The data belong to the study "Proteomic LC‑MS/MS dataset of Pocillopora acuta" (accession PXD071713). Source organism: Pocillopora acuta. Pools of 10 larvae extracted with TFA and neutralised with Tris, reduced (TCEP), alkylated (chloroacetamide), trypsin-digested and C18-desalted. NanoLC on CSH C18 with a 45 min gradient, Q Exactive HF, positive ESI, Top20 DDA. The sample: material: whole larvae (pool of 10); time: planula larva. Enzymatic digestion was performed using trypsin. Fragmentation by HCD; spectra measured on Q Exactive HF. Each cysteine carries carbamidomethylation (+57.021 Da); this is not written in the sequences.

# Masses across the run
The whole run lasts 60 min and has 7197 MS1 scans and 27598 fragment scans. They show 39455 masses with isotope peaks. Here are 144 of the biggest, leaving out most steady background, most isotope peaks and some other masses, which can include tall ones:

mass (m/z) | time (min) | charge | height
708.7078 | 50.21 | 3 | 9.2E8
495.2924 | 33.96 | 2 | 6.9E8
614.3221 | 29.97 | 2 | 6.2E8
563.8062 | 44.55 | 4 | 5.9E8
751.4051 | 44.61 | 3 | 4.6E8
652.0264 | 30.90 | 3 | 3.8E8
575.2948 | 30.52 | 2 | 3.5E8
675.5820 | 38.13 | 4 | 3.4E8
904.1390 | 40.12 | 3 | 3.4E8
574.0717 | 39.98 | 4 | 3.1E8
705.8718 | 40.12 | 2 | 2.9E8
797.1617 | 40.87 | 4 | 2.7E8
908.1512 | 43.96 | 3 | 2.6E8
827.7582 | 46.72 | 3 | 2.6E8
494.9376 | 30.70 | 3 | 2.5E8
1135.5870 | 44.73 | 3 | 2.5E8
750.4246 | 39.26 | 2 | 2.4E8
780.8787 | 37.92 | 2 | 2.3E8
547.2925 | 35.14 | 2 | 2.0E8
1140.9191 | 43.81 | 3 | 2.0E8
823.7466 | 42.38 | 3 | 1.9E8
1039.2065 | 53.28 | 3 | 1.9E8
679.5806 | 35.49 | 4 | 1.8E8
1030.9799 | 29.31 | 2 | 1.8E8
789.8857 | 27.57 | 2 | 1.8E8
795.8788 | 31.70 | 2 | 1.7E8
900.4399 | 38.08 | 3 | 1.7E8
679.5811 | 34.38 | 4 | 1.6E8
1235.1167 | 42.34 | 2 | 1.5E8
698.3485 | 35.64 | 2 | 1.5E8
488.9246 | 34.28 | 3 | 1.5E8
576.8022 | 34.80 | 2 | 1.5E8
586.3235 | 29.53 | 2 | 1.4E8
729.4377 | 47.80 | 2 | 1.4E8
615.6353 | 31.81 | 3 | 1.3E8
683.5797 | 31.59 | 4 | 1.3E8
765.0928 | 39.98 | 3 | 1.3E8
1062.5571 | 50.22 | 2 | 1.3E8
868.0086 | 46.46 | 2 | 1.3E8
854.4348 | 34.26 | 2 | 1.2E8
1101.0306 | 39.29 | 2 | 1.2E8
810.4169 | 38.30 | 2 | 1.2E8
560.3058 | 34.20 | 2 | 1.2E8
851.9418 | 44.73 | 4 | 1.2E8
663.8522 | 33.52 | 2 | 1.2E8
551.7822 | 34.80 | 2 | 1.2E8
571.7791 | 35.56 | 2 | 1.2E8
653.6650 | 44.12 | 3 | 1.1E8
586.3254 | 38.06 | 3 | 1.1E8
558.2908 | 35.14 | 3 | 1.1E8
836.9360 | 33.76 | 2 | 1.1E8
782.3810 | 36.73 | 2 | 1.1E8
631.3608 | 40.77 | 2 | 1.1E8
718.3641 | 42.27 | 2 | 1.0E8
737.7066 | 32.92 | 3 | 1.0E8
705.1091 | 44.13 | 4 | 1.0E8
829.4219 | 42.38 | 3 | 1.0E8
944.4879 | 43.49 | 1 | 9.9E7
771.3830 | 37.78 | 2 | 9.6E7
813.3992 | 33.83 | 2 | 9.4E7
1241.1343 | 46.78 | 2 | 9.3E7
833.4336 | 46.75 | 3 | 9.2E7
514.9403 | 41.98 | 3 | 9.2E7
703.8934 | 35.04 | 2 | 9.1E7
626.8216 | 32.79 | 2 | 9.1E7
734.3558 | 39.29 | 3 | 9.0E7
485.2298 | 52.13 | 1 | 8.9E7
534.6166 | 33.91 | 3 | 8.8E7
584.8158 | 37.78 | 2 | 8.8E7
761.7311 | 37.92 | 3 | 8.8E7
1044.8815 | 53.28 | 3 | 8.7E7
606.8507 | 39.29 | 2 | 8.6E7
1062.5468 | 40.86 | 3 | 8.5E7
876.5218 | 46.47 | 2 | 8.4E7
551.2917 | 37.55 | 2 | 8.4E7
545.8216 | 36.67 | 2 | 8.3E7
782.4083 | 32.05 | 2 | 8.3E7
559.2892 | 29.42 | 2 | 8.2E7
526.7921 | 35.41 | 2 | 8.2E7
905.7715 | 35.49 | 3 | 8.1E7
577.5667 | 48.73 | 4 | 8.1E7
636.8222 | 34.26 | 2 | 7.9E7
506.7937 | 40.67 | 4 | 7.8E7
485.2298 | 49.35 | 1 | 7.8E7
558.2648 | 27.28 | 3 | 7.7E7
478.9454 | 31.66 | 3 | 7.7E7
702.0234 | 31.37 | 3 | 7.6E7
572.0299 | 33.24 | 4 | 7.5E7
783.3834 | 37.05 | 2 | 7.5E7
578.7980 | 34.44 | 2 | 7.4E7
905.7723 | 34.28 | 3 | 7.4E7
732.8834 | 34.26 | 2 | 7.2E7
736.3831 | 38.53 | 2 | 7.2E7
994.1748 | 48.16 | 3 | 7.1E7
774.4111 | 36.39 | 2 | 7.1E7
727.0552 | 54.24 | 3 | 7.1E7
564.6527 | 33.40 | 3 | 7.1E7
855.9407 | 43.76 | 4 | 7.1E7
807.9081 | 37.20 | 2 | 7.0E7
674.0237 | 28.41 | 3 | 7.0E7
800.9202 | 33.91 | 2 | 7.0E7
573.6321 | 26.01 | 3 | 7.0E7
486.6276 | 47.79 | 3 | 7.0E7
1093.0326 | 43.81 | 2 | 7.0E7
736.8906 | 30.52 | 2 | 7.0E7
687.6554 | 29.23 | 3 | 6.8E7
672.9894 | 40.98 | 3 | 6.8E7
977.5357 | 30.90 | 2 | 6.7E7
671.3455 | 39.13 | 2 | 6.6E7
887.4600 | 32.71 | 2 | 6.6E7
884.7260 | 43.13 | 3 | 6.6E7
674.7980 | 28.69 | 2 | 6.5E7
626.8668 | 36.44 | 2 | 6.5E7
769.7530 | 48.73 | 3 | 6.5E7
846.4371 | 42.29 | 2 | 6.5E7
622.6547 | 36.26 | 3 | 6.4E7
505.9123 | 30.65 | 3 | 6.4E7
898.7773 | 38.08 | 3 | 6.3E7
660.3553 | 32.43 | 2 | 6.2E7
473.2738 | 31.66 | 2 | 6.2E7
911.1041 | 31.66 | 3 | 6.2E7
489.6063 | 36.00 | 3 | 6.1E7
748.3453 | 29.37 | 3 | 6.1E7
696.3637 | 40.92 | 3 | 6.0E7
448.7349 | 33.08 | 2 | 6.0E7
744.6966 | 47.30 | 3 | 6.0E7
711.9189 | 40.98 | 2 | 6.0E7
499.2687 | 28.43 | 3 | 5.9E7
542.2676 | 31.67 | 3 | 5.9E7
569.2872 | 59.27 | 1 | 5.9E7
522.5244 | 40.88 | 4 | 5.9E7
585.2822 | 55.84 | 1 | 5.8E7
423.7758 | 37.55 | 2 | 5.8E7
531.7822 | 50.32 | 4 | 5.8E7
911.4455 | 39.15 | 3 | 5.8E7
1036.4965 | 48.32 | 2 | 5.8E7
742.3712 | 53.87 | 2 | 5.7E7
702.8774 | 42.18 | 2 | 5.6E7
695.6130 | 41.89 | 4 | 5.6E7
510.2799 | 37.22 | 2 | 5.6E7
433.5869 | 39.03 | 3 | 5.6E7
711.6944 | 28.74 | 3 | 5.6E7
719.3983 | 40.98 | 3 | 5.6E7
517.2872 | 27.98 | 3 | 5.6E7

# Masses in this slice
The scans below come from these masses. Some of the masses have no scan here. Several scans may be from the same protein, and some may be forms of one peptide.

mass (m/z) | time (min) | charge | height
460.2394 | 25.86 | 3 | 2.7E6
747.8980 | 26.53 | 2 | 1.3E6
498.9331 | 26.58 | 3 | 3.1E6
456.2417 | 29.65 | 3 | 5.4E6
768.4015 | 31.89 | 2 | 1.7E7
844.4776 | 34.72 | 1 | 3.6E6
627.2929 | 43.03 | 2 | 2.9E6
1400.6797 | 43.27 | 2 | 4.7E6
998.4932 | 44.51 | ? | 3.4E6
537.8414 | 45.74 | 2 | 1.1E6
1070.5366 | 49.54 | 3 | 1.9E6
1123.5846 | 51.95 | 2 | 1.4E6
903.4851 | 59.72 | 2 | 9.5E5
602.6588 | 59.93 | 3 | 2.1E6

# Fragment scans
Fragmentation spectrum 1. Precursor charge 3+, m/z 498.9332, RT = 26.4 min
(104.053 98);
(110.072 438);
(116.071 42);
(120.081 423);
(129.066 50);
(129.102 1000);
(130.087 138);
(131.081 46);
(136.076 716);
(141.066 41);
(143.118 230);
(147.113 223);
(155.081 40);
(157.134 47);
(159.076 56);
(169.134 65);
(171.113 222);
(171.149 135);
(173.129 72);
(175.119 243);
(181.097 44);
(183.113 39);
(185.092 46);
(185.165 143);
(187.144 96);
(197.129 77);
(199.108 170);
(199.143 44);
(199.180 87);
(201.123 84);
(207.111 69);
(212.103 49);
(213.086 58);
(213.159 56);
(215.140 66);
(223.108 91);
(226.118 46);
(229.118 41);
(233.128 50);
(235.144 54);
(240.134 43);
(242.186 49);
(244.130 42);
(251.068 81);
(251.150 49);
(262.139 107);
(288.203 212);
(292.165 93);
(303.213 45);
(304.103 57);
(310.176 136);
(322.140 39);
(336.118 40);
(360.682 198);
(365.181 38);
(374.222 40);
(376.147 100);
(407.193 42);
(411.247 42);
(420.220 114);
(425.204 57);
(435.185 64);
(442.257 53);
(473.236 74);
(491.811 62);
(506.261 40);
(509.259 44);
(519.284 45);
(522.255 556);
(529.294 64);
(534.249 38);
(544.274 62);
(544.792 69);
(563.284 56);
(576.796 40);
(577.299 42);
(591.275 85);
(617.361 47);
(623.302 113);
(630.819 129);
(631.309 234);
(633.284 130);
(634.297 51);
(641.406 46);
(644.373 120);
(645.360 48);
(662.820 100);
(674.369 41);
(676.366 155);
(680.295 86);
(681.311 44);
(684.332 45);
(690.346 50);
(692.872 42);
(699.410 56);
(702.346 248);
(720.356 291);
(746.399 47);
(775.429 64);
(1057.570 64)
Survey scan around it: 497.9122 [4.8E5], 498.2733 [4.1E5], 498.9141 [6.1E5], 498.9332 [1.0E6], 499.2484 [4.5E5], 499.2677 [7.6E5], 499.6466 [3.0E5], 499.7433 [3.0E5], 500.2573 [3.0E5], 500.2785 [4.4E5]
Hits:
#1 LKVYDGVPTPYDK | 99%
Source protein: Large ribosomal subunit protein uL13 (pdam_00008961, A0A3M6T5V3, Pocillopora damicornis)
Fragment annotation: 129.102 = y1-H2O; 130.087 = y1-NH3; 136.076 = imm Y; 147.113 = y1; 242.186 = b2; 244.130 = y2-H2O; 262.139 = y2; 310.176 = b5²⁺; 336.118 = internal-YDG; 360.682 = y6²⁺; 376.147 = internal-PYD; 407.193 = y3-H2O; 425.204 = y3; 435.185 = internal-VYDG; 506.261 = internal-KVYD; 522.255 = y4; 623.302 = y5; 676.366 = b6; 702.346 = y6-H2O; 720.356 = y6; 775.429 = b7

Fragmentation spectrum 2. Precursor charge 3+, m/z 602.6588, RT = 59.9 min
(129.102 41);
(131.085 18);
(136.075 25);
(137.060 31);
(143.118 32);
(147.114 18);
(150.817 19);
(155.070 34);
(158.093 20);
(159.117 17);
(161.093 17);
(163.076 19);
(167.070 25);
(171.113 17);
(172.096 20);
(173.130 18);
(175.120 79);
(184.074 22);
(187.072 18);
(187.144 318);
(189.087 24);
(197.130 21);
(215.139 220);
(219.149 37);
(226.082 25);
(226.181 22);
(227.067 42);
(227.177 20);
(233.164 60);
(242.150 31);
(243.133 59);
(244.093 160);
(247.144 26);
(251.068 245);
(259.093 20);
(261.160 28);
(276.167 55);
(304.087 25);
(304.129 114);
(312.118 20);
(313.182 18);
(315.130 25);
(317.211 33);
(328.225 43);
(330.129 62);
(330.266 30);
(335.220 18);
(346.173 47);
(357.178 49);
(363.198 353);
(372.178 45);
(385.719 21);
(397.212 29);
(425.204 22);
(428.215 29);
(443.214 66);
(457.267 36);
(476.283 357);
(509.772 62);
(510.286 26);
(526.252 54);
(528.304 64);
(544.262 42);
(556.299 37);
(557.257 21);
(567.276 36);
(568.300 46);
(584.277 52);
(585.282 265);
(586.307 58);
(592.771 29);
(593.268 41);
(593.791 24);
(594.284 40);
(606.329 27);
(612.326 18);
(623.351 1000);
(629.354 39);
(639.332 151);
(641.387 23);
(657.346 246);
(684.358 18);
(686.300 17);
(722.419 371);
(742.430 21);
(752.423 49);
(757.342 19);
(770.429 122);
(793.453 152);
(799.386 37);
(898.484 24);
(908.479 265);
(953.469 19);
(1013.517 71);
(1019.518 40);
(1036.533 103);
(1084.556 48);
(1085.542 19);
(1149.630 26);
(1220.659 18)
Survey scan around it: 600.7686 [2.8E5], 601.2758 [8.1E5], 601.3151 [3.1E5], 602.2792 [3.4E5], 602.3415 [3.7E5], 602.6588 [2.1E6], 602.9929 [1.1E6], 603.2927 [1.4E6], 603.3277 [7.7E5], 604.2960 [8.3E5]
Hits:
#1 TLLEEAIQDAVFLSTR | 99%
Source protein: Kinesin motor domain-containing protein (pdam_00021395, A0A3M6UXT1, Pocillopora damicornis)
Fragment annotation: 143.118 = internal-AV-CO; 158.093 = y1-NH3; 161.093 = internal-ST-CO; 171.113 = internal-AV; 175.120 = y1; 187.072 = internal-DA; 187.144 = a2; 189.087 = internal-ST; 197.130 = b2-H2O; 215.139 = b2; 219.149 = internal-VF-CO; 227.177 = internal-LL; 233.164 = internal-FL-CO; 242.150 = internal-IQ; 243.133 = internal-LE; 244.093 = internal-QD; 247.144 = internal-VF; 259.093 = internal-EE; 261.160 = internal-FL; 276.167 = y2; 312.118 = internal-EEA-H2O; 315.130 = internal-QDA; 328.225 = b3; 330.129 = internal-EEA; 346.173 = y3-NH3; 357.178 = internal-IQD; 363.198 = y3; 372.178 = internal-LEE; 428.215 = internal-AIQD; 443.214 = internal-LEEA; 457.267 = b4; 476.283 = y4; 509.772 = y9-H2O²⁺; 568.300 = b5-H2O; 586.307 = b5; 606.329 = y5-NH3; 623.351 = y5; 629.354 = a6; 639.332 = b6-H2O; 657.346 = b6; 722.419 = y6; 742.430 = a7; 752.423 = b7-H2O; 770.429 = b7; 793.453 = y7; 898.484 = b8; 908.479 = y8; 1013.517 = b9; 1019.518 = y9-NH3; 1036.533 = y9; 1084.556 = b10; 1149.630 = y10; 1220.659 = y11

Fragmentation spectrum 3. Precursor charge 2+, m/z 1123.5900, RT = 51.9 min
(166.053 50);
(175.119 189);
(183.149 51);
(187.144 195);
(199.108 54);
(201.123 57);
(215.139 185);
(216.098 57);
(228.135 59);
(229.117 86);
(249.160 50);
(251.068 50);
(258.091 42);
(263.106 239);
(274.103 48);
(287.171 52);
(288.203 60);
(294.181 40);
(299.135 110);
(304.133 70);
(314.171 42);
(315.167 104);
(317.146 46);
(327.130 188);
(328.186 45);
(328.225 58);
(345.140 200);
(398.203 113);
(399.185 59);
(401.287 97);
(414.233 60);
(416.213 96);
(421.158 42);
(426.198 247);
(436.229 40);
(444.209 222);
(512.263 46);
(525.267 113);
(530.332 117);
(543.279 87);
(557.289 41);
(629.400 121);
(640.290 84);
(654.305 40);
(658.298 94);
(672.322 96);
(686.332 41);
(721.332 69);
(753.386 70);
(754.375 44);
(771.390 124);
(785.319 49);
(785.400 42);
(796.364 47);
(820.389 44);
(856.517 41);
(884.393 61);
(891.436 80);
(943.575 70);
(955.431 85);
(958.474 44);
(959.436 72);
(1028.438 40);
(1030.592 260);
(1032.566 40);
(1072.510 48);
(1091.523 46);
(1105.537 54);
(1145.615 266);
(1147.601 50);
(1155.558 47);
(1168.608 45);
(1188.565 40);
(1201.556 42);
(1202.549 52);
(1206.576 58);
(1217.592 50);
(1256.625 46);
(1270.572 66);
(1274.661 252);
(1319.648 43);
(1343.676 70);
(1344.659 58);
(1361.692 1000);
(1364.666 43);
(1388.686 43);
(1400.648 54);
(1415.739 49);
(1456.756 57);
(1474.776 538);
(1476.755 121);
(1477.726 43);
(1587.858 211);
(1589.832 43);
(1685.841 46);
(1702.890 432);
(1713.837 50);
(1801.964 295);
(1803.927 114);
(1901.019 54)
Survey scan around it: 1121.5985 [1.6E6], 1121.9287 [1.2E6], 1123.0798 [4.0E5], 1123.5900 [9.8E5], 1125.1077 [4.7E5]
Hits:
#1 ESGAVVDLLSEDSSNIVELIR picked at isotope +1 | 99%
Source protein: Integrin beta (pdam_00024130, A0A3M6U610, Pocillopora damicornis)
Fragment annotation: 175.119 = y1; 201.123 = internal-LS; 216.098 = internal-SGA; 228.135 = internal-NI; 229.117 = internal-DL; 274.103 = b3; 288.203 = y2; 314.171 = internal-VVD; 315.167 = internal-SNI; 317.146 = a4; 327.130 = b4-H2O; 328.186 = internal-VDL; 345.140 = b4; 401.287 = y3; 414.233 = internal-SNIV; 416.213 = a5; 426.198 = b5-H2O; 444.209 = b5; 525.267 = b6-H2O; 530.332 = y4; 543.279 = b6; 629.400 = y5; 640.290 = b7-H2O; 658.298 = b7; 753.386 = b8-H2O; 771.390 = b8; 856.517 = y7; 1030.592 = y9; 1145.615 = y10; 1274.661 = y11; 1343.676 = y12-H2O; 1344.659 = y12-NH3; 1361.692 = y12; 1456.756 = y13-H2O; 1474.776 = y13; 1587.858 = y14; 1702.890 = y15; 1801.964 = y16; 1901.019 = y17

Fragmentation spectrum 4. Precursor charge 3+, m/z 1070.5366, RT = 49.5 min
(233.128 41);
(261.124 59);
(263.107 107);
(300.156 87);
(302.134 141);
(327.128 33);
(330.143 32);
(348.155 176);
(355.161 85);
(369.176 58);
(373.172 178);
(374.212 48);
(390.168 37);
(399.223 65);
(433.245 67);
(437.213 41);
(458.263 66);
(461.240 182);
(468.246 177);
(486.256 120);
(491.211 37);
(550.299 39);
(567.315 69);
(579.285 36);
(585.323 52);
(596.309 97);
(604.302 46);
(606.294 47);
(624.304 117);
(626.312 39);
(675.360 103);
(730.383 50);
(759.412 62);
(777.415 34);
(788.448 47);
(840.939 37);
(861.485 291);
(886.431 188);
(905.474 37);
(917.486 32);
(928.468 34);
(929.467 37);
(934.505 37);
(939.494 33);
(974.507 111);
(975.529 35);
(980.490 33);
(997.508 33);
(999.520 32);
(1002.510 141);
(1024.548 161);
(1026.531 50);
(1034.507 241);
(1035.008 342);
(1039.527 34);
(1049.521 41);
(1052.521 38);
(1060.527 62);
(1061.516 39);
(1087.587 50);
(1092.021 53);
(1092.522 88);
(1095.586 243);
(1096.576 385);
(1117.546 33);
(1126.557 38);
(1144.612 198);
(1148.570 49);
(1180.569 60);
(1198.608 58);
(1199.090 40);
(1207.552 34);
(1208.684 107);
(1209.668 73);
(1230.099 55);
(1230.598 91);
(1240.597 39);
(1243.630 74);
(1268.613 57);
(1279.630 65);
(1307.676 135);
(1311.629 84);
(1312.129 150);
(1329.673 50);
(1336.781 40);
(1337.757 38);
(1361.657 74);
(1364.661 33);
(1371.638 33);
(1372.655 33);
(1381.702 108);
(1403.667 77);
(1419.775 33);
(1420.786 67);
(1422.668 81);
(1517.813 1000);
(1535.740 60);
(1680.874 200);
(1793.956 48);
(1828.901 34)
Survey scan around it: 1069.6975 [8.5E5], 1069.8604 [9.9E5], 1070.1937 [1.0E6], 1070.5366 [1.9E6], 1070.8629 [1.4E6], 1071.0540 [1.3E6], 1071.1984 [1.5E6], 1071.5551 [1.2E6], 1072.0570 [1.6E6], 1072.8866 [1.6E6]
Hits:
#1 DKYSGIIQSFEIPATGVCFPLPYGSATYK | 90%
Source protein: Uncharacterized protein (pdam_00018378, A0A3M6U8J9, Pocillopora damicornis)
Fragment annotation: 390.168 = b3-NH3; 626.312 = y6; 759.412 = b7-H2O; 777.415 = b7; 886.431 = y8; 905.474 = b8; 974.507 = b9-H2O; 999.520 = y9; 1096.576 = y10; 1243.630 = y11; 1268.613 = b11; 1312.129 = b24-H2O²⁺; 1364.661 = b25²⁺; 1381.702 = b12; 1403.667 = y12; 1828.901 = y17

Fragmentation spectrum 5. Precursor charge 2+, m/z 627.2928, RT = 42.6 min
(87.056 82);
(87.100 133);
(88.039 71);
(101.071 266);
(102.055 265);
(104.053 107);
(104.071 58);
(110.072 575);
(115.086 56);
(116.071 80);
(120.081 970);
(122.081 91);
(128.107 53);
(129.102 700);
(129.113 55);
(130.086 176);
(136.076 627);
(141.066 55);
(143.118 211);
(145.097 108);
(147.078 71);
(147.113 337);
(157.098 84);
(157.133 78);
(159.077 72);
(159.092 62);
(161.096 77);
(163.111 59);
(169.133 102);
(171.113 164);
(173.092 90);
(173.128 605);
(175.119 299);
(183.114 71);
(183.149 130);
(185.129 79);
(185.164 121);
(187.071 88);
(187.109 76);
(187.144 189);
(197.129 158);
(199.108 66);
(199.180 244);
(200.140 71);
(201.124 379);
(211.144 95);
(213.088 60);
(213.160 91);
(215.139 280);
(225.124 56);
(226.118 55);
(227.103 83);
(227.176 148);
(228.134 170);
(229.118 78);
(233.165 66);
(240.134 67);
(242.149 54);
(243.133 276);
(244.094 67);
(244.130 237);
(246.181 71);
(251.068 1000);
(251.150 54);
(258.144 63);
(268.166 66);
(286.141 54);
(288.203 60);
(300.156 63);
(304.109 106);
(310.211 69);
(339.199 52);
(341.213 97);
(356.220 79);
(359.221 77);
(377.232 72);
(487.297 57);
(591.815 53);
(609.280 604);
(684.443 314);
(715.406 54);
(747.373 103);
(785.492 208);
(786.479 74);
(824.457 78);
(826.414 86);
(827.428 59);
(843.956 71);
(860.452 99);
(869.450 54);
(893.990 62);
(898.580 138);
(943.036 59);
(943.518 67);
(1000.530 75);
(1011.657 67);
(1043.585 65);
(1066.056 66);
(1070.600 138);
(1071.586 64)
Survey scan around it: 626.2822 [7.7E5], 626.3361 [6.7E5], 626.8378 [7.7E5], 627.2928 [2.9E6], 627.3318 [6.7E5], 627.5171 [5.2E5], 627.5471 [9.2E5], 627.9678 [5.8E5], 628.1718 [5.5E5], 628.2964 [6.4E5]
Hits: unknown

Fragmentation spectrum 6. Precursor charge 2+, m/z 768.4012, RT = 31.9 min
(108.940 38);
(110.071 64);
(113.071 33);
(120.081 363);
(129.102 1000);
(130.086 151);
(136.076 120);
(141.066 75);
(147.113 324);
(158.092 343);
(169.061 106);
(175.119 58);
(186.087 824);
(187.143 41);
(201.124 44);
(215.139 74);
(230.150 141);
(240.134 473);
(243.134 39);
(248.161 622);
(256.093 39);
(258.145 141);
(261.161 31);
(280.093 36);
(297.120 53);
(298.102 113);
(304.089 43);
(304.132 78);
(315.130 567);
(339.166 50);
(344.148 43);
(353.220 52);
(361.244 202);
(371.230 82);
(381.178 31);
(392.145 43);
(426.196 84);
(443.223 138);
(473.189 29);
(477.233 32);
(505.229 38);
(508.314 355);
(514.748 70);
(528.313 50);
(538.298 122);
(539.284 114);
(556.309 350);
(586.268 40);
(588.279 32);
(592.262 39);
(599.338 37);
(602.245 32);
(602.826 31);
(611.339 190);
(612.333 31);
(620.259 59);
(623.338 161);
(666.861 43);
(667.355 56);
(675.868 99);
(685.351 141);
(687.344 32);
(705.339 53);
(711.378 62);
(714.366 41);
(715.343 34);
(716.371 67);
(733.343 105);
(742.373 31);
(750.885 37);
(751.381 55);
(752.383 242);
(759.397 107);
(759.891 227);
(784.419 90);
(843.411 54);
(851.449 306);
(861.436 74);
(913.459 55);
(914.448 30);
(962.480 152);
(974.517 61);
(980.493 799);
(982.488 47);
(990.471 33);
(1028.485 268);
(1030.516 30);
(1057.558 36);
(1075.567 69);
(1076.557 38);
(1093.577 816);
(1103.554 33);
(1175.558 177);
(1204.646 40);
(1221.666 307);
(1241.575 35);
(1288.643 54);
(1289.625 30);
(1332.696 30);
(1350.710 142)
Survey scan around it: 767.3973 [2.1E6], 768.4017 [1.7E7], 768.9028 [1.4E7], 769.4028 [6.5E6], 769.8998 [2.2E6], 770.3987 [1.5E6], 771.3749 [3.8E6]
Hits:
#1 DRWQEVVDFITK | 80%
#2 DRWQVEVDFITK | 5%
Two adjacent residues could be the other way round.
Source protein: Uncharacterized protein (PMEA_00021708, A0AAU9VWJ3, Pocillopora meandrina), if the peptide is right
Fragment annotation (top candidate): 120.081 = imm F; 129.102 = y1-H2O; 130.086 = y1-NH3; 147.113 = y1; 230.150 = y2-H2O; 248.161 = y2; 361.244 = y3; 477.233 = internal-DFIT; 508.314 = y4; 514.748 = b8²⁺; 586.268 = b4; 588.279 = b9²⁺; 623.338 = y5; 759.397 = p-H2O²⁺; 759.891 = p-NH3²⁺; 913.459 = b7; 1028.485 = b8; 1175.558 = b9; 1288.643 = b10

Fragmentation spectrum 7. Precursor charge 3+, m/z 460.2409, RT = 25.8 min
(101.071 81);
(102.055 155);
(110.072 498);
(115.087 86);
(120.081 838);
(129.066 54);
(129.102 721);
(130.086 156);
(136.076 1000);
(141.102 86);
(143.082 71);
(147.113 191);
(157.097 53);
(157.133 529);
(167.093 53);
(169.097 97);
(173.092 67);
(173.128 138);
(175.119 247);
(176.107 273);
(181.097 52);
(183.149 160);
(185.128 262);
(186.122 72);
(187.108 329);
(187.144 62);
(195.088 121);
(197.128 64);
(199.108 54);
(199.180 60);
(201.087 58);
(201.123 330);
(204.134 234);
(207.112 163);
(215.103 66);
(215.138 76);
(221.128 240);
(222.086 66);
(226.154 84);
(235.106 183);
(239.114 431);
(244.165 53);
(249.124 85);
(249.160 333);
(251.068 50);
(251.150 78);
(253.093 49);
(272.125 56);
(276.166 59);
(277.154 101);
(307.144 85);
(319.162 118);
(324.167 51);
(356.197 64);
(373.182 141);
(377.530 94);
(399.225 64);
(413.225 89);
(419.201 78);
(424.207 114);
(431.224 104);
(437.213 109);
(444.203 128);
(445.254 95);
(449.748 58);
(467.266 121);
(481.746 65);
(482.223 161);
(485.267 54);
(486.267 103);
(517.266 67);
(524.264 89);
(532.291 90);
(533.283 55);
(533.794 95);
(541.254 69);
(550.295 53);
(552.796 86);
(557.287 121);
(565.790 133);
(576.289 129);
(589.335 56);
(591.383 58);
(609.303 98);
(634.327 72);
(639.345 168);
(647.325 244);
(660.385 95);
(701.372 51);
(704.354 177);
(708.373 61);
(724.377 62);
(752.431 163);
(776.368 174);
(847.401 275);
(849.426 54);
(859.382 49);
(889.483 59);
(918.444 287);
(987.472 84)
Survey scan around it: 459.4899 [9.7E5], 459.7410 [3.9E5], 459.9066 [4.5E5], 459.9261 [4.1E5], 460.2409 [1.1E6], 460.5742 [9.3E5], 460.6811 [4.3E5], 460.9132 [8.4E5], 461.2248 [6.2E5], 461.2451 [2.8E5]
Hits:
#1 ALLYAAEAYHTR | 98%
Source protein: Uncharacterized protein (pdam_00018378, A0A3M6U8J9, Pocillopora damicornis)
Fragment annotation: 102.055 = imm E; 110.072 = imm H; 136.076 = imm Y; 157.133 = a2; 175.119 = y1; 185.128 = b2; 272.125 = internal-AAE; 276.166 = y2; 324.167 = y5²⁺; 413.225 = y3; 424.207 = y7²⁺; 541.254 = y9²⁺; 576.289 = y4; 647.325 = y5; 776.368 = y6; 847.401 = y7; 918.444 = y8

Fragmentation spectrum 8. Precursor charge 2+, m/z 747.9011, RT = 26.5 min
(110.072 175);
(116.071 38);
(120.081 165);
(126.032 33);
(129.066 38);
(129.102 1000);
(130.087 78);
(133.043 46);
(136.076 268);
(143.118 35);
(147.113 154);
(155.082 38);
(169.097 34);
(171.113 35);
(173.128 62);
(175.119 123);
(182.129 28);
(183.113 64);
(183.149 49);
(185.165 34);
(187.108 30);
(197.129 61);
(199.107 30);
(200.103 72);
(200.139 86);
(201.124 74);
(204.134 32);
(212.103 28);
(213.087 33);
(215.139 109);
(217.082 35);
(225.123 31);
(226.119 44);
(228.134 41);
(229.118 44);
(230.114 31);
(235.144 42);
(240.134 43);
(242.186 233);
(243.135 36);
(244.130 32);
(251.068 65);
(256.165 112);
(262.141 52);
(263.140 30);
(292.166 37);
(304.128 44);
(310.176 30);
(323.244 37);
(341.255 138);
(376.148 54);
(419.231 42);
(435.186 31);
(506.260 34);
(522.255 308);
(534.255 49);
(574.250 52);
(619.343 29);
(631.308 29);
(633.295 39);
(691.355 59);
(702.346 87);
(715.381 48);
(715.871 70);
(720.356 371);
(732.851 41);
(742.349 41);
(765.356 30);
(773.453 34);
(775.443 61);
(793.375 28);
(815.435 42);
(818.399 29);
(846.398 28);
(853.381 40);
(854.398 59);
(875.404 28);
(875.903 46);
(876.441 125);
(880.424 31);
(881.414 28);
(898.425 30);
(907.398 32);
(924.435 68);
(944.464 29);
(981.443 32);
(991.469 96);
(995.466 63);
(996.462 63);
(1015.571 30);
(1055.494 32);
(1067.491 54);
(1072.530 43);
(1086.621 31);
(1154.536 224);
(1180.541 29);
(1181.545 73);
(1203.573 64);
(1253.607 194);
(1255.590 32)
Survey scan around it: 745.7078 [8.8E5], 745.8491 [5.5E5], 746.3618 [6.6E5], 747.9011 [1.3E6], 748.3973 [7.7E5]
The same neutral mass as scan 1, at another charge and at about the same time. Shared peaks include that scan's b2, b7, y1, y2, y4 and y6.
Hits:
#1 LKVYDGVPTPYDK | 90%
Source protein: Large ribosomal subunit protein uL13 (pdam_00008961, A0A3M6T5V3, Pocillopora damicornis)
Fragment annotation: 129.102 = y1-H2O; 130.087 = y1-NH3; 136.076 = imm Y; 147.113 = y1; 242.186 = b2; 244.130 = y2-H2O; 262.141 = y2; 323.244 = b3-H2O; 341.255 = b3; 376.148 = internal-PYD; 435.186 = internal-VYDG; 506.260 = internal-KVYD; 522.255 = y4; 574.250 = internal-PTPYD; 619.343 = b5; 691.355 = y12²⁺; 702.346 = y6-H2O; 720.356 = y6; 775.443 = b7; 876.441 = y8; 991.469 = y9; 1154.536 = y10; 1253.607 = y11

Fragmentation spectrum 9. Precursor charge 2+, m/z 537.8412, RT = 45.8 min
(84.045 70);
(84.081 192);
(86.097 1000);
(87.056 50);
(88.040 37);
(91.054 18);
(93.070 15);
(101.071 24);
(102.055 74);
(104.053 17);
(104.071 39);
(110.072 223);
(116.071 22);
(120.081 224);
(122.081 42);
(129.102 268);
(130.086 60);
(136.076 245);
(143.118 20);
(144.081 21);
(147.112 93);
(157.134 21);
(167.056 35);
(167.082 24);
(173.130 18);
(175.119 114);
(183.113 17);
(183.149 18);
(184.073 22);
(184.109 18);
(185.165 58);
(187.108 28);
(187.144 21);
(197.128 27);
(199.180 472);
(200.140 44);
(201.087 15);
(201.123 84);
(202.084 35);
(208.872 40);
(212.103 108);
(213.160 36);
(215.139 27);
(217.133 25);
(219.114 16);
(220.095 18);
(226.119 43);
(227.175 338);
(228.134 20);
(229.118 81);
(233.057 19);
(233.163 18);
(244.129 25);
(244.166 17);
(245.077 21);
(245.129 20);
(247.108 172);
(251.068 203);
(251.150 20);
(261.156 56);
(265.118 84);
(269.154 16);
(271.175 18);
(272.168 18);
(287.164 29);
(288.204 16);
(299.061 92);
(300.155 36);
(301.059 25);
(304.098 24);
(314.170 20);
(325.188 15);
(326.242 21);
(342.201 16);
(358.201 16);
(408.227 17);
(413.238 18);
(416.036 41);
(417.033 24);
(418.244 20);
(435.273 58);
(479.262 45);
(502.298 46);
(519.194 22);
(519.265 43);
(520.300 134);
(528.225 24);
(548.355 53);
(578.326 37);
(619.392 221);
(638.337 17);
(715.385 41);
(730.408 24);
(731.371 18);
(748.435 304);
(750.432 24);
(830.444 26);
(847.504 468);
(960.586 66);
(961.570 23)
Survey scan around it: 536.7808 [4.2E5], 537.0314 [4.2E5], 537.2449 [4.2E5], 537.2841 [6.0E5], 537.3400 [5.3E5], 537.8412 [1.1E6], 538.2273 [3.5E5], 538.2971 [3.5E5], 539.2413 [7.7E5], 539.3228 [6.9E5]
Hits:
#1 LLVEALFIR picked at isotope +1 | 99%
Source protein: AMP deaminase (pdam_00007132, A0A3M6TEZ4, Pocillopora damicornis)
Fragment annotation: 84.045 = imm E-H2O; 86.097 = imm L/I; 102.055 = imm E; 120.081 = imm F; 175.119 = y1; 185.165 = internal-LV-CO; 199.180 = a2; 201.087 = internal-EA; 201.123 = internal-VE-CO; 213.160 = internal-LV; 227.175 = b2; 229.118 = internal-VE; 271.175 = y2-NH3; 288.204 = y2; 300.155 = internal-VEA; 314.170 = internal-EAL; 326.242 = b3; 342.201 = internal-LVE; 413.238 = internal-LVEA; 418.244 = y3-NH3; 435.273 = y3; 548.355 = y4; 619.392 = y5; 748.435 = y6; 847.504 = y7; 960.586 = y8

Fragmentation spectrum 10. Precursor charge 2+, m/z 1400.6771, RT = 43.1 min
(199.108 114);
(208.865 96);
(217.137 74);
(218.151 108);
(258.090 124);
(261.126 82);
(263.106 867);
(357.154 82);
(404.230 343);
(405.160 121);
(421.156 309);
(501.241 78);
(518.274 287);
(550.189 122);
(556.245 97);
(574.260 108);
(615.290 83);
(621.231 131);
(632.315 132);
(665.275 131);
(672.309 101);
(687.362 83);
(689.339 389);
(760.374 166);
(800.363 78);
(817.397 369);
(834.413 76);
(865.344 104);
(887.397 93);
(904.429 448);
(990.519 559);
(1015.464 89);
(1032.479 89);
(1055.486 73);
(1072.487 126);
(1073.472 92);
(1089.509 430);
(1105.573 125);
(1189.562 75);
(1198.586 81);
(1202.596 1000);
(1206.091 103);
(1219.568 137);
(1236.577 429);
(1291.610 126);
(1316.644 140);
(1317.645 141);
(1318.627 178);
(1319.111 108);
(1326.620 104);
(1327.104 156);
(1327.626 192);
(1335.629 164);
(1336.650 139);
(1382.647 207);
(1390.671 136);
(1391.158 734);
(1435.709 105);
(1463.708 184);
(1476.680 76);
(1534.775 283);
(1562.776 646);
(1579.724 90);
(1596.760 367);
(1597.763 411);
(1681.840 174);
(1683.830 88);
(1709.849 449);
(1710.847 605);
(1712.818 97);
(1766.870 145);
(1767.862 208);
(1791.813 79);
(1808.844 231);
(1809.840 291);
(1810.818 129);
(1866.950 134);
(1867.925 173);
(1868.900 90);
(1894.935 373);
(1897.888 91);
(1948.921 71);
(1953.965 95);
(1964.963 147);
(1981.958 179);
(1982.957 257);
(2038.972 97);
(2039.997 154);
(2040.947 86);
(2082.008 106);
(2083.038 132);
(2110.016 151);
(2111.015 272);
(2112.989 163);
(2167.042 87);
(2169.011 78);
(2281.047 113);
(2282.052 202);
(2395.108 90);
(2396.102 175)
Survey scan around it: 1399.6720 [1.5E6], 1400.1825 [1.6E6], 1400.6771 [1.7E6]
Hits: no reliable match
Some peaks fit a peptide that may have been co-isolated: SGPFGQIFRPDNFVFGQSGAGNNWAK (2+, m/z 1399.68): 218.151 = y2; 404.230 = y3; 518.274 = y4; 574.260 = b6; 632.315 = y5; 689.339 = y6; 760.374 = y7; 817.397 = y8; 834.413 = b8; 904.429 = y9; 990.519 = b9; 1032.479 = y10; 1089.509 = y11; 1202.596 = b11; 1236.577 = y12; 1316.644 = b12; 1463.708 = b13; 1562.776 = b14; 1596.760 = y15; 1709.849 = b15; 1766.870 = b16; 1808.844 = y17; 1894.935 = b17; 1981.958 = b18; 2038.972 = b19; 2110.016 = b20; 2167.042 = b21; 2395.108 = b23

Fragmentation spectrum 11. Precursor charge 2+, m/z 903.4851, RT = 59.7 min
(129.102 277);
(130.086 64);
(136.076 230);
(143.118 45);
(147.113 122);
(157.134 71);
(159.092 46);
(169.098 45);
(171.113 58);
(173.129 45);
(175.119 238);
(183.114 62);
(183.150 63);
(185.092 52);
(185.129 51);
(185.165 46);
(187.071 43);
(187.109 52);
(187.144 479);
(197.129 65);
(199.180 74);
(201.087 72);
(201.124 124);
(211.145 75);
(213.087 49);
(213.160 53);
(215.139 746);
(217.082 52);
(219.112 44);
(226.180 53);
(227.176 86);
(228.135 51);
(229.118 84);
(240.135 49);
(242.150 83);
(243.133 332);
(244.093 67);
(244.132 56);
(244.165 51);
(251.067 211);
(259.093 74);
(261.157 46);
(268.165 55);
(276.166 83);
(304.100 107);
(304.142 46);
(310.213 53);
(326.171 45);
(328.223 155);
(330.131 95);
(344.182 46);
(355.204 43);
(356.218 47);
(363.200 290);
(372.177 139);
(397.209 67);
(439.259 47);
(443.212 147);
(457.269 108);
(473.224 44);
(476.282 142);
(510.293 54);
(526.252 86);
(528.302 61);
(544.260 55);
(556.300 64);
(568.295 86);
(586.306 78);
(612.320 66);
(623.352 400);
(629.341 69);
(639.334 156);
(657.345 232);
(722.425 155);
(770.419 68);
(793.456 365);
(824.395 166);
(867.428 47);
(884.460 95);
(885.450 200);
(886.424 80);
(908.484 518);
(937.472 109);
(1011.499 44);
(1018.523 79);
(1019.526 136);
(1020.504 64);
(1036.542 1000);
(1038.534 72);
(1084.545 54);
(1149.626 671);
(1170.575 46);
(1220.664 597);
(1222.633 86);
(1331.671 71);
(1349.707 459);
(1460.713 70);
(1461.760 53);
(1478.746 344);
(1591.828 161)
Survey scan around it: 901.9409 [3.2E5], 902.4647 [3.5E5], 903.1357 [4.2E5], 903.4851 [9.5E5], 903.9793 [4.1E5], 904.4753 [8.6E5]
Same neutral mass as scan 2, at another charge and at about the same time. Shared peaks include that scan's y4, y5, y6, y7, y8, y9, y10 and y11.
Hits:
#1 TLLEEAIQDAVFLSTR | 99%
Source protein: Kinesin motor domain-containing protein (pdam_00021395, A0A3M6UXT1, Pocillopora damicornis)
Fragment annotation: 143.118 = internal-AV-CO; 157.134 = internal-AI-CO; 171.113 = internal-AV; 173.129 = internal-LS-CO; 175.119 = y1; 183.114 = internal-LS-H2O; 185.129 = internal-AI; 187.071 = internal-DA; 187.144 = a2; 197.129 = b2-H2O; 199.180 = internal-LL-CO; 201.087 = internal-EA; 201.124 = internal-LS; 215.139 = b2; 227.176 = internal-LL; 242.150 = internal-IQ; 243.133 = internal-LE; 244.093 = internal-QD; 259.093 = internal-EE; 261.157 = internal-FL; 276.166 = y2; 310.213 = b3-H2O; 328.223 = b3; 330.131 = internal-EEA; 356.218 = internal-LLE; 363.200 = y3; 372.177 = internal-LEE; 439.259 = b4-H2O; 443.212 = internal-LEEA; 457.269 = b4; 476.282 = y4; 568.295 = b5-H2O; 586.306 = b5; 623.352 = y5; 639.334 = b6-H2O; 657.345 = b6; 722.425 = y6; 793.456 = y7; 908.484 = y8; 1018.523 = y9-H2O; 1019.526 = y9-NH3; 1036.542 = y9; 1084.545 = b10; 1149.626 = y10; 1220.664 = y11; 1349.707 = y12; 1478.746 = y13; 1591.828 = y14

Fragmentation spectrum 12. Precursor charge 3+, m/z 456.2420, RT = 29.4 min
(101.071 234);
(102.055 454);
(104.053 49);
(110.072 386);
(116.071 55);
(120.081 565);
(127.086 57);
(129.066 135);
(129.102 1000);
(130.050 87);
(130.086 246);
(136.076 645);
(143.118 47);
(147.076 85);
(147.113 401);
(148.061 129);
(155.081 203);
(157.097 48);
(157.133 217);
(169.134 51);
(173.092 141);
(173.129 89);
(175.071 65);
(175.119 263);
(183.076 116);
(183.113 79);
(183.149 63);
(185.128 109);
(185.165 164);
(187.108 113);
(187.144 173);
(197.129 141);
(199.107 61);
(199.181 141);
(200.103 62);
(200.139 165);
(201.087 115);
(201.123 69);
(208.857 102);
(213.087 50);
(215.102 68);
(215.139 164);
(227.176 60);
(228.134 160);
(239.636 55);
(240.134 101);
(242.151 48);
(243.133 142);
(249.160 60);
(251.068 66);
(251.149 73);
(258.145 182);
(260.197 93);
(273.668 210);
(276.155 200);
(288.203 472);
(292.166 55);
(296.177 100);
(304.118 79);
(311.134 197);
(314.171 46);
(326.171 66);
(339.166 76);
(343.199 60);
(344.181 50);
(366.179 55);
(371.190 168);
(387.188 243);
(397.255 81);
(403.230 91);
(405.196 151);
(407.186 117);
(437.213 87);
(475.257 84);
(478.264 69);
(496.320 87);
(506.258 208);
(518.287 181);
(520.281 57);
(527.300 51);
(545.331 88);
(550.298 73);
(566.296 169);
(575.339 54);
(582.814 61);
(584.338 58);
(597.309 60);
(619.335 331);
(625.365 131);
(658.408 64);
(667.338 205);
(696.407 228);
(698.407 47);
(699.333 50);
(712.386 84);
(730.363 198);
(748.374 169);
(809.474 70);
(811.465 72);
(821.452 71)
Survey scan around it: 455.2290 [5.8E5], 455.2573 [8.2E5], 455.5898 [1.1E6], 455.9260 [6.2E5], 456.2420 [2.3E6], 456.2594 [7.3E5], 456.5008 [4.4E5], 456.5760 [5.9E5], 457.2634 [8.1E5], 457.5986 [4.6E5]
Hits:
#1 YKDVLETLEEK | 99%
Source protein: Large ribosomal subunit protein uL13 (pdam_00008961, A0A3M6T5V3, Pocillopora damicornis)
Fragment annotation: 102.055 = imm E; 129.102 = y1-H2O; 130.086 = y1-NH3; 136.076 = imm Y; 147.113 = y1; 258.145 = y2-H2O; 276.155 = y2; 292.166 = b2; 326.171 = internal-LET-H2O; 344.181 = internal-LET; 366.179 = b6-NH3²⁺; 387.188 = y3-H2O; 405.196 = y3; 407.186 = b3; 478.264 = a4; 506.258 = b4; 518.287 = y4; 619.335 = b5; 730.363 = b6-H2O; 748.374 = b6

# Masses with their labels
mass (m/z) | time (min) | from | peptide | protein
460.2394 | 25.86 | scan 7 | ALLYAAEAYHTR | Uncharacterized protein (A0A3M6U8J9)
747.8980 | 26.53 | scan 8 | LKVYDGVPTPYDK | Large ribosomal subunit protein uL13 (A0A3M6T5V3)
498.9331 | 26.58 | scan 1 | LKVYDGVPTPYDK | Large ribosomal subunit protein uL13 (A0A3M6T5V3)
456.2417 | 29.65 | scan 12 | YKDVLETLEEK | Large ribosomal subunit protein uL13 (A0A3M6T5V3)
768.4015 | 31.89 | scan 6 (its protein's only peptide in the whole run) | DRWQEVVDFITK (uncertain) | Uncharacterized protein (A0AAU9VWJ3), if the peptide is right (rests on one peptide)
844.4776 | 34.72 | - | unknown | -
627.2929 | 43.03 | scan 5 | unknown | -
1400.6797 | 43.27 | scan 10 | unknown | -
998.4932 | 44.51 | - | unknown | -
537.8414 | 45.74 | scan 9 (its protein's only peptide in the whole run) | LLVEALFIR picked at isotope +1 | AMP deaminase (A0A3M6TEZ4) (rests on one peptide)
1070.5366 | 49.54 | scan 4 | DKYSGIIQSFEIPATGVCFPLPYGSATYK | Uncharacterized protein (A0A3M6U8J9)
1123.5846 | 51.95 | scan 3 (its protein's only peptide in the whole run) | ESGAVVDLLSEDSSNIVELIR picked at isotope +1 | Integrin beta (A0A3M6U610) (rests on one peptide)
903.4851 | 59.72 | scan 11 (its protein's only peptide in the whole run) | TLLEEAIQDAVFLSTR | Kinesin motor domain-containing protein (A0A3M6UXT1) (rests on one peptide)
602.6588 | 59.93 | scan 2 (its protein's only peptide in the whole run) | TLLEEAIQDAVFLSTR | Kinesin motor domain-containing protein (A0A3M6UXT1) (rests on one peptide)

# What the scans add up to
- Scans 1, 8 and 12: 2 peptides of Large ribosomal subunit protein uL13 (pdam_00008961, A0A3M6T5V3, Pocillopora damicornis). These scans cover residues 102-114 and 149-159 of its 181 residues.
- Scans 4 and 7: 2 peptides of Uncharacterized protein (pdam_00018378, A0A3M6U8J9, Pocillopora damicornis). These scans cover residues 244-272 and 445-456 of its 628 residues.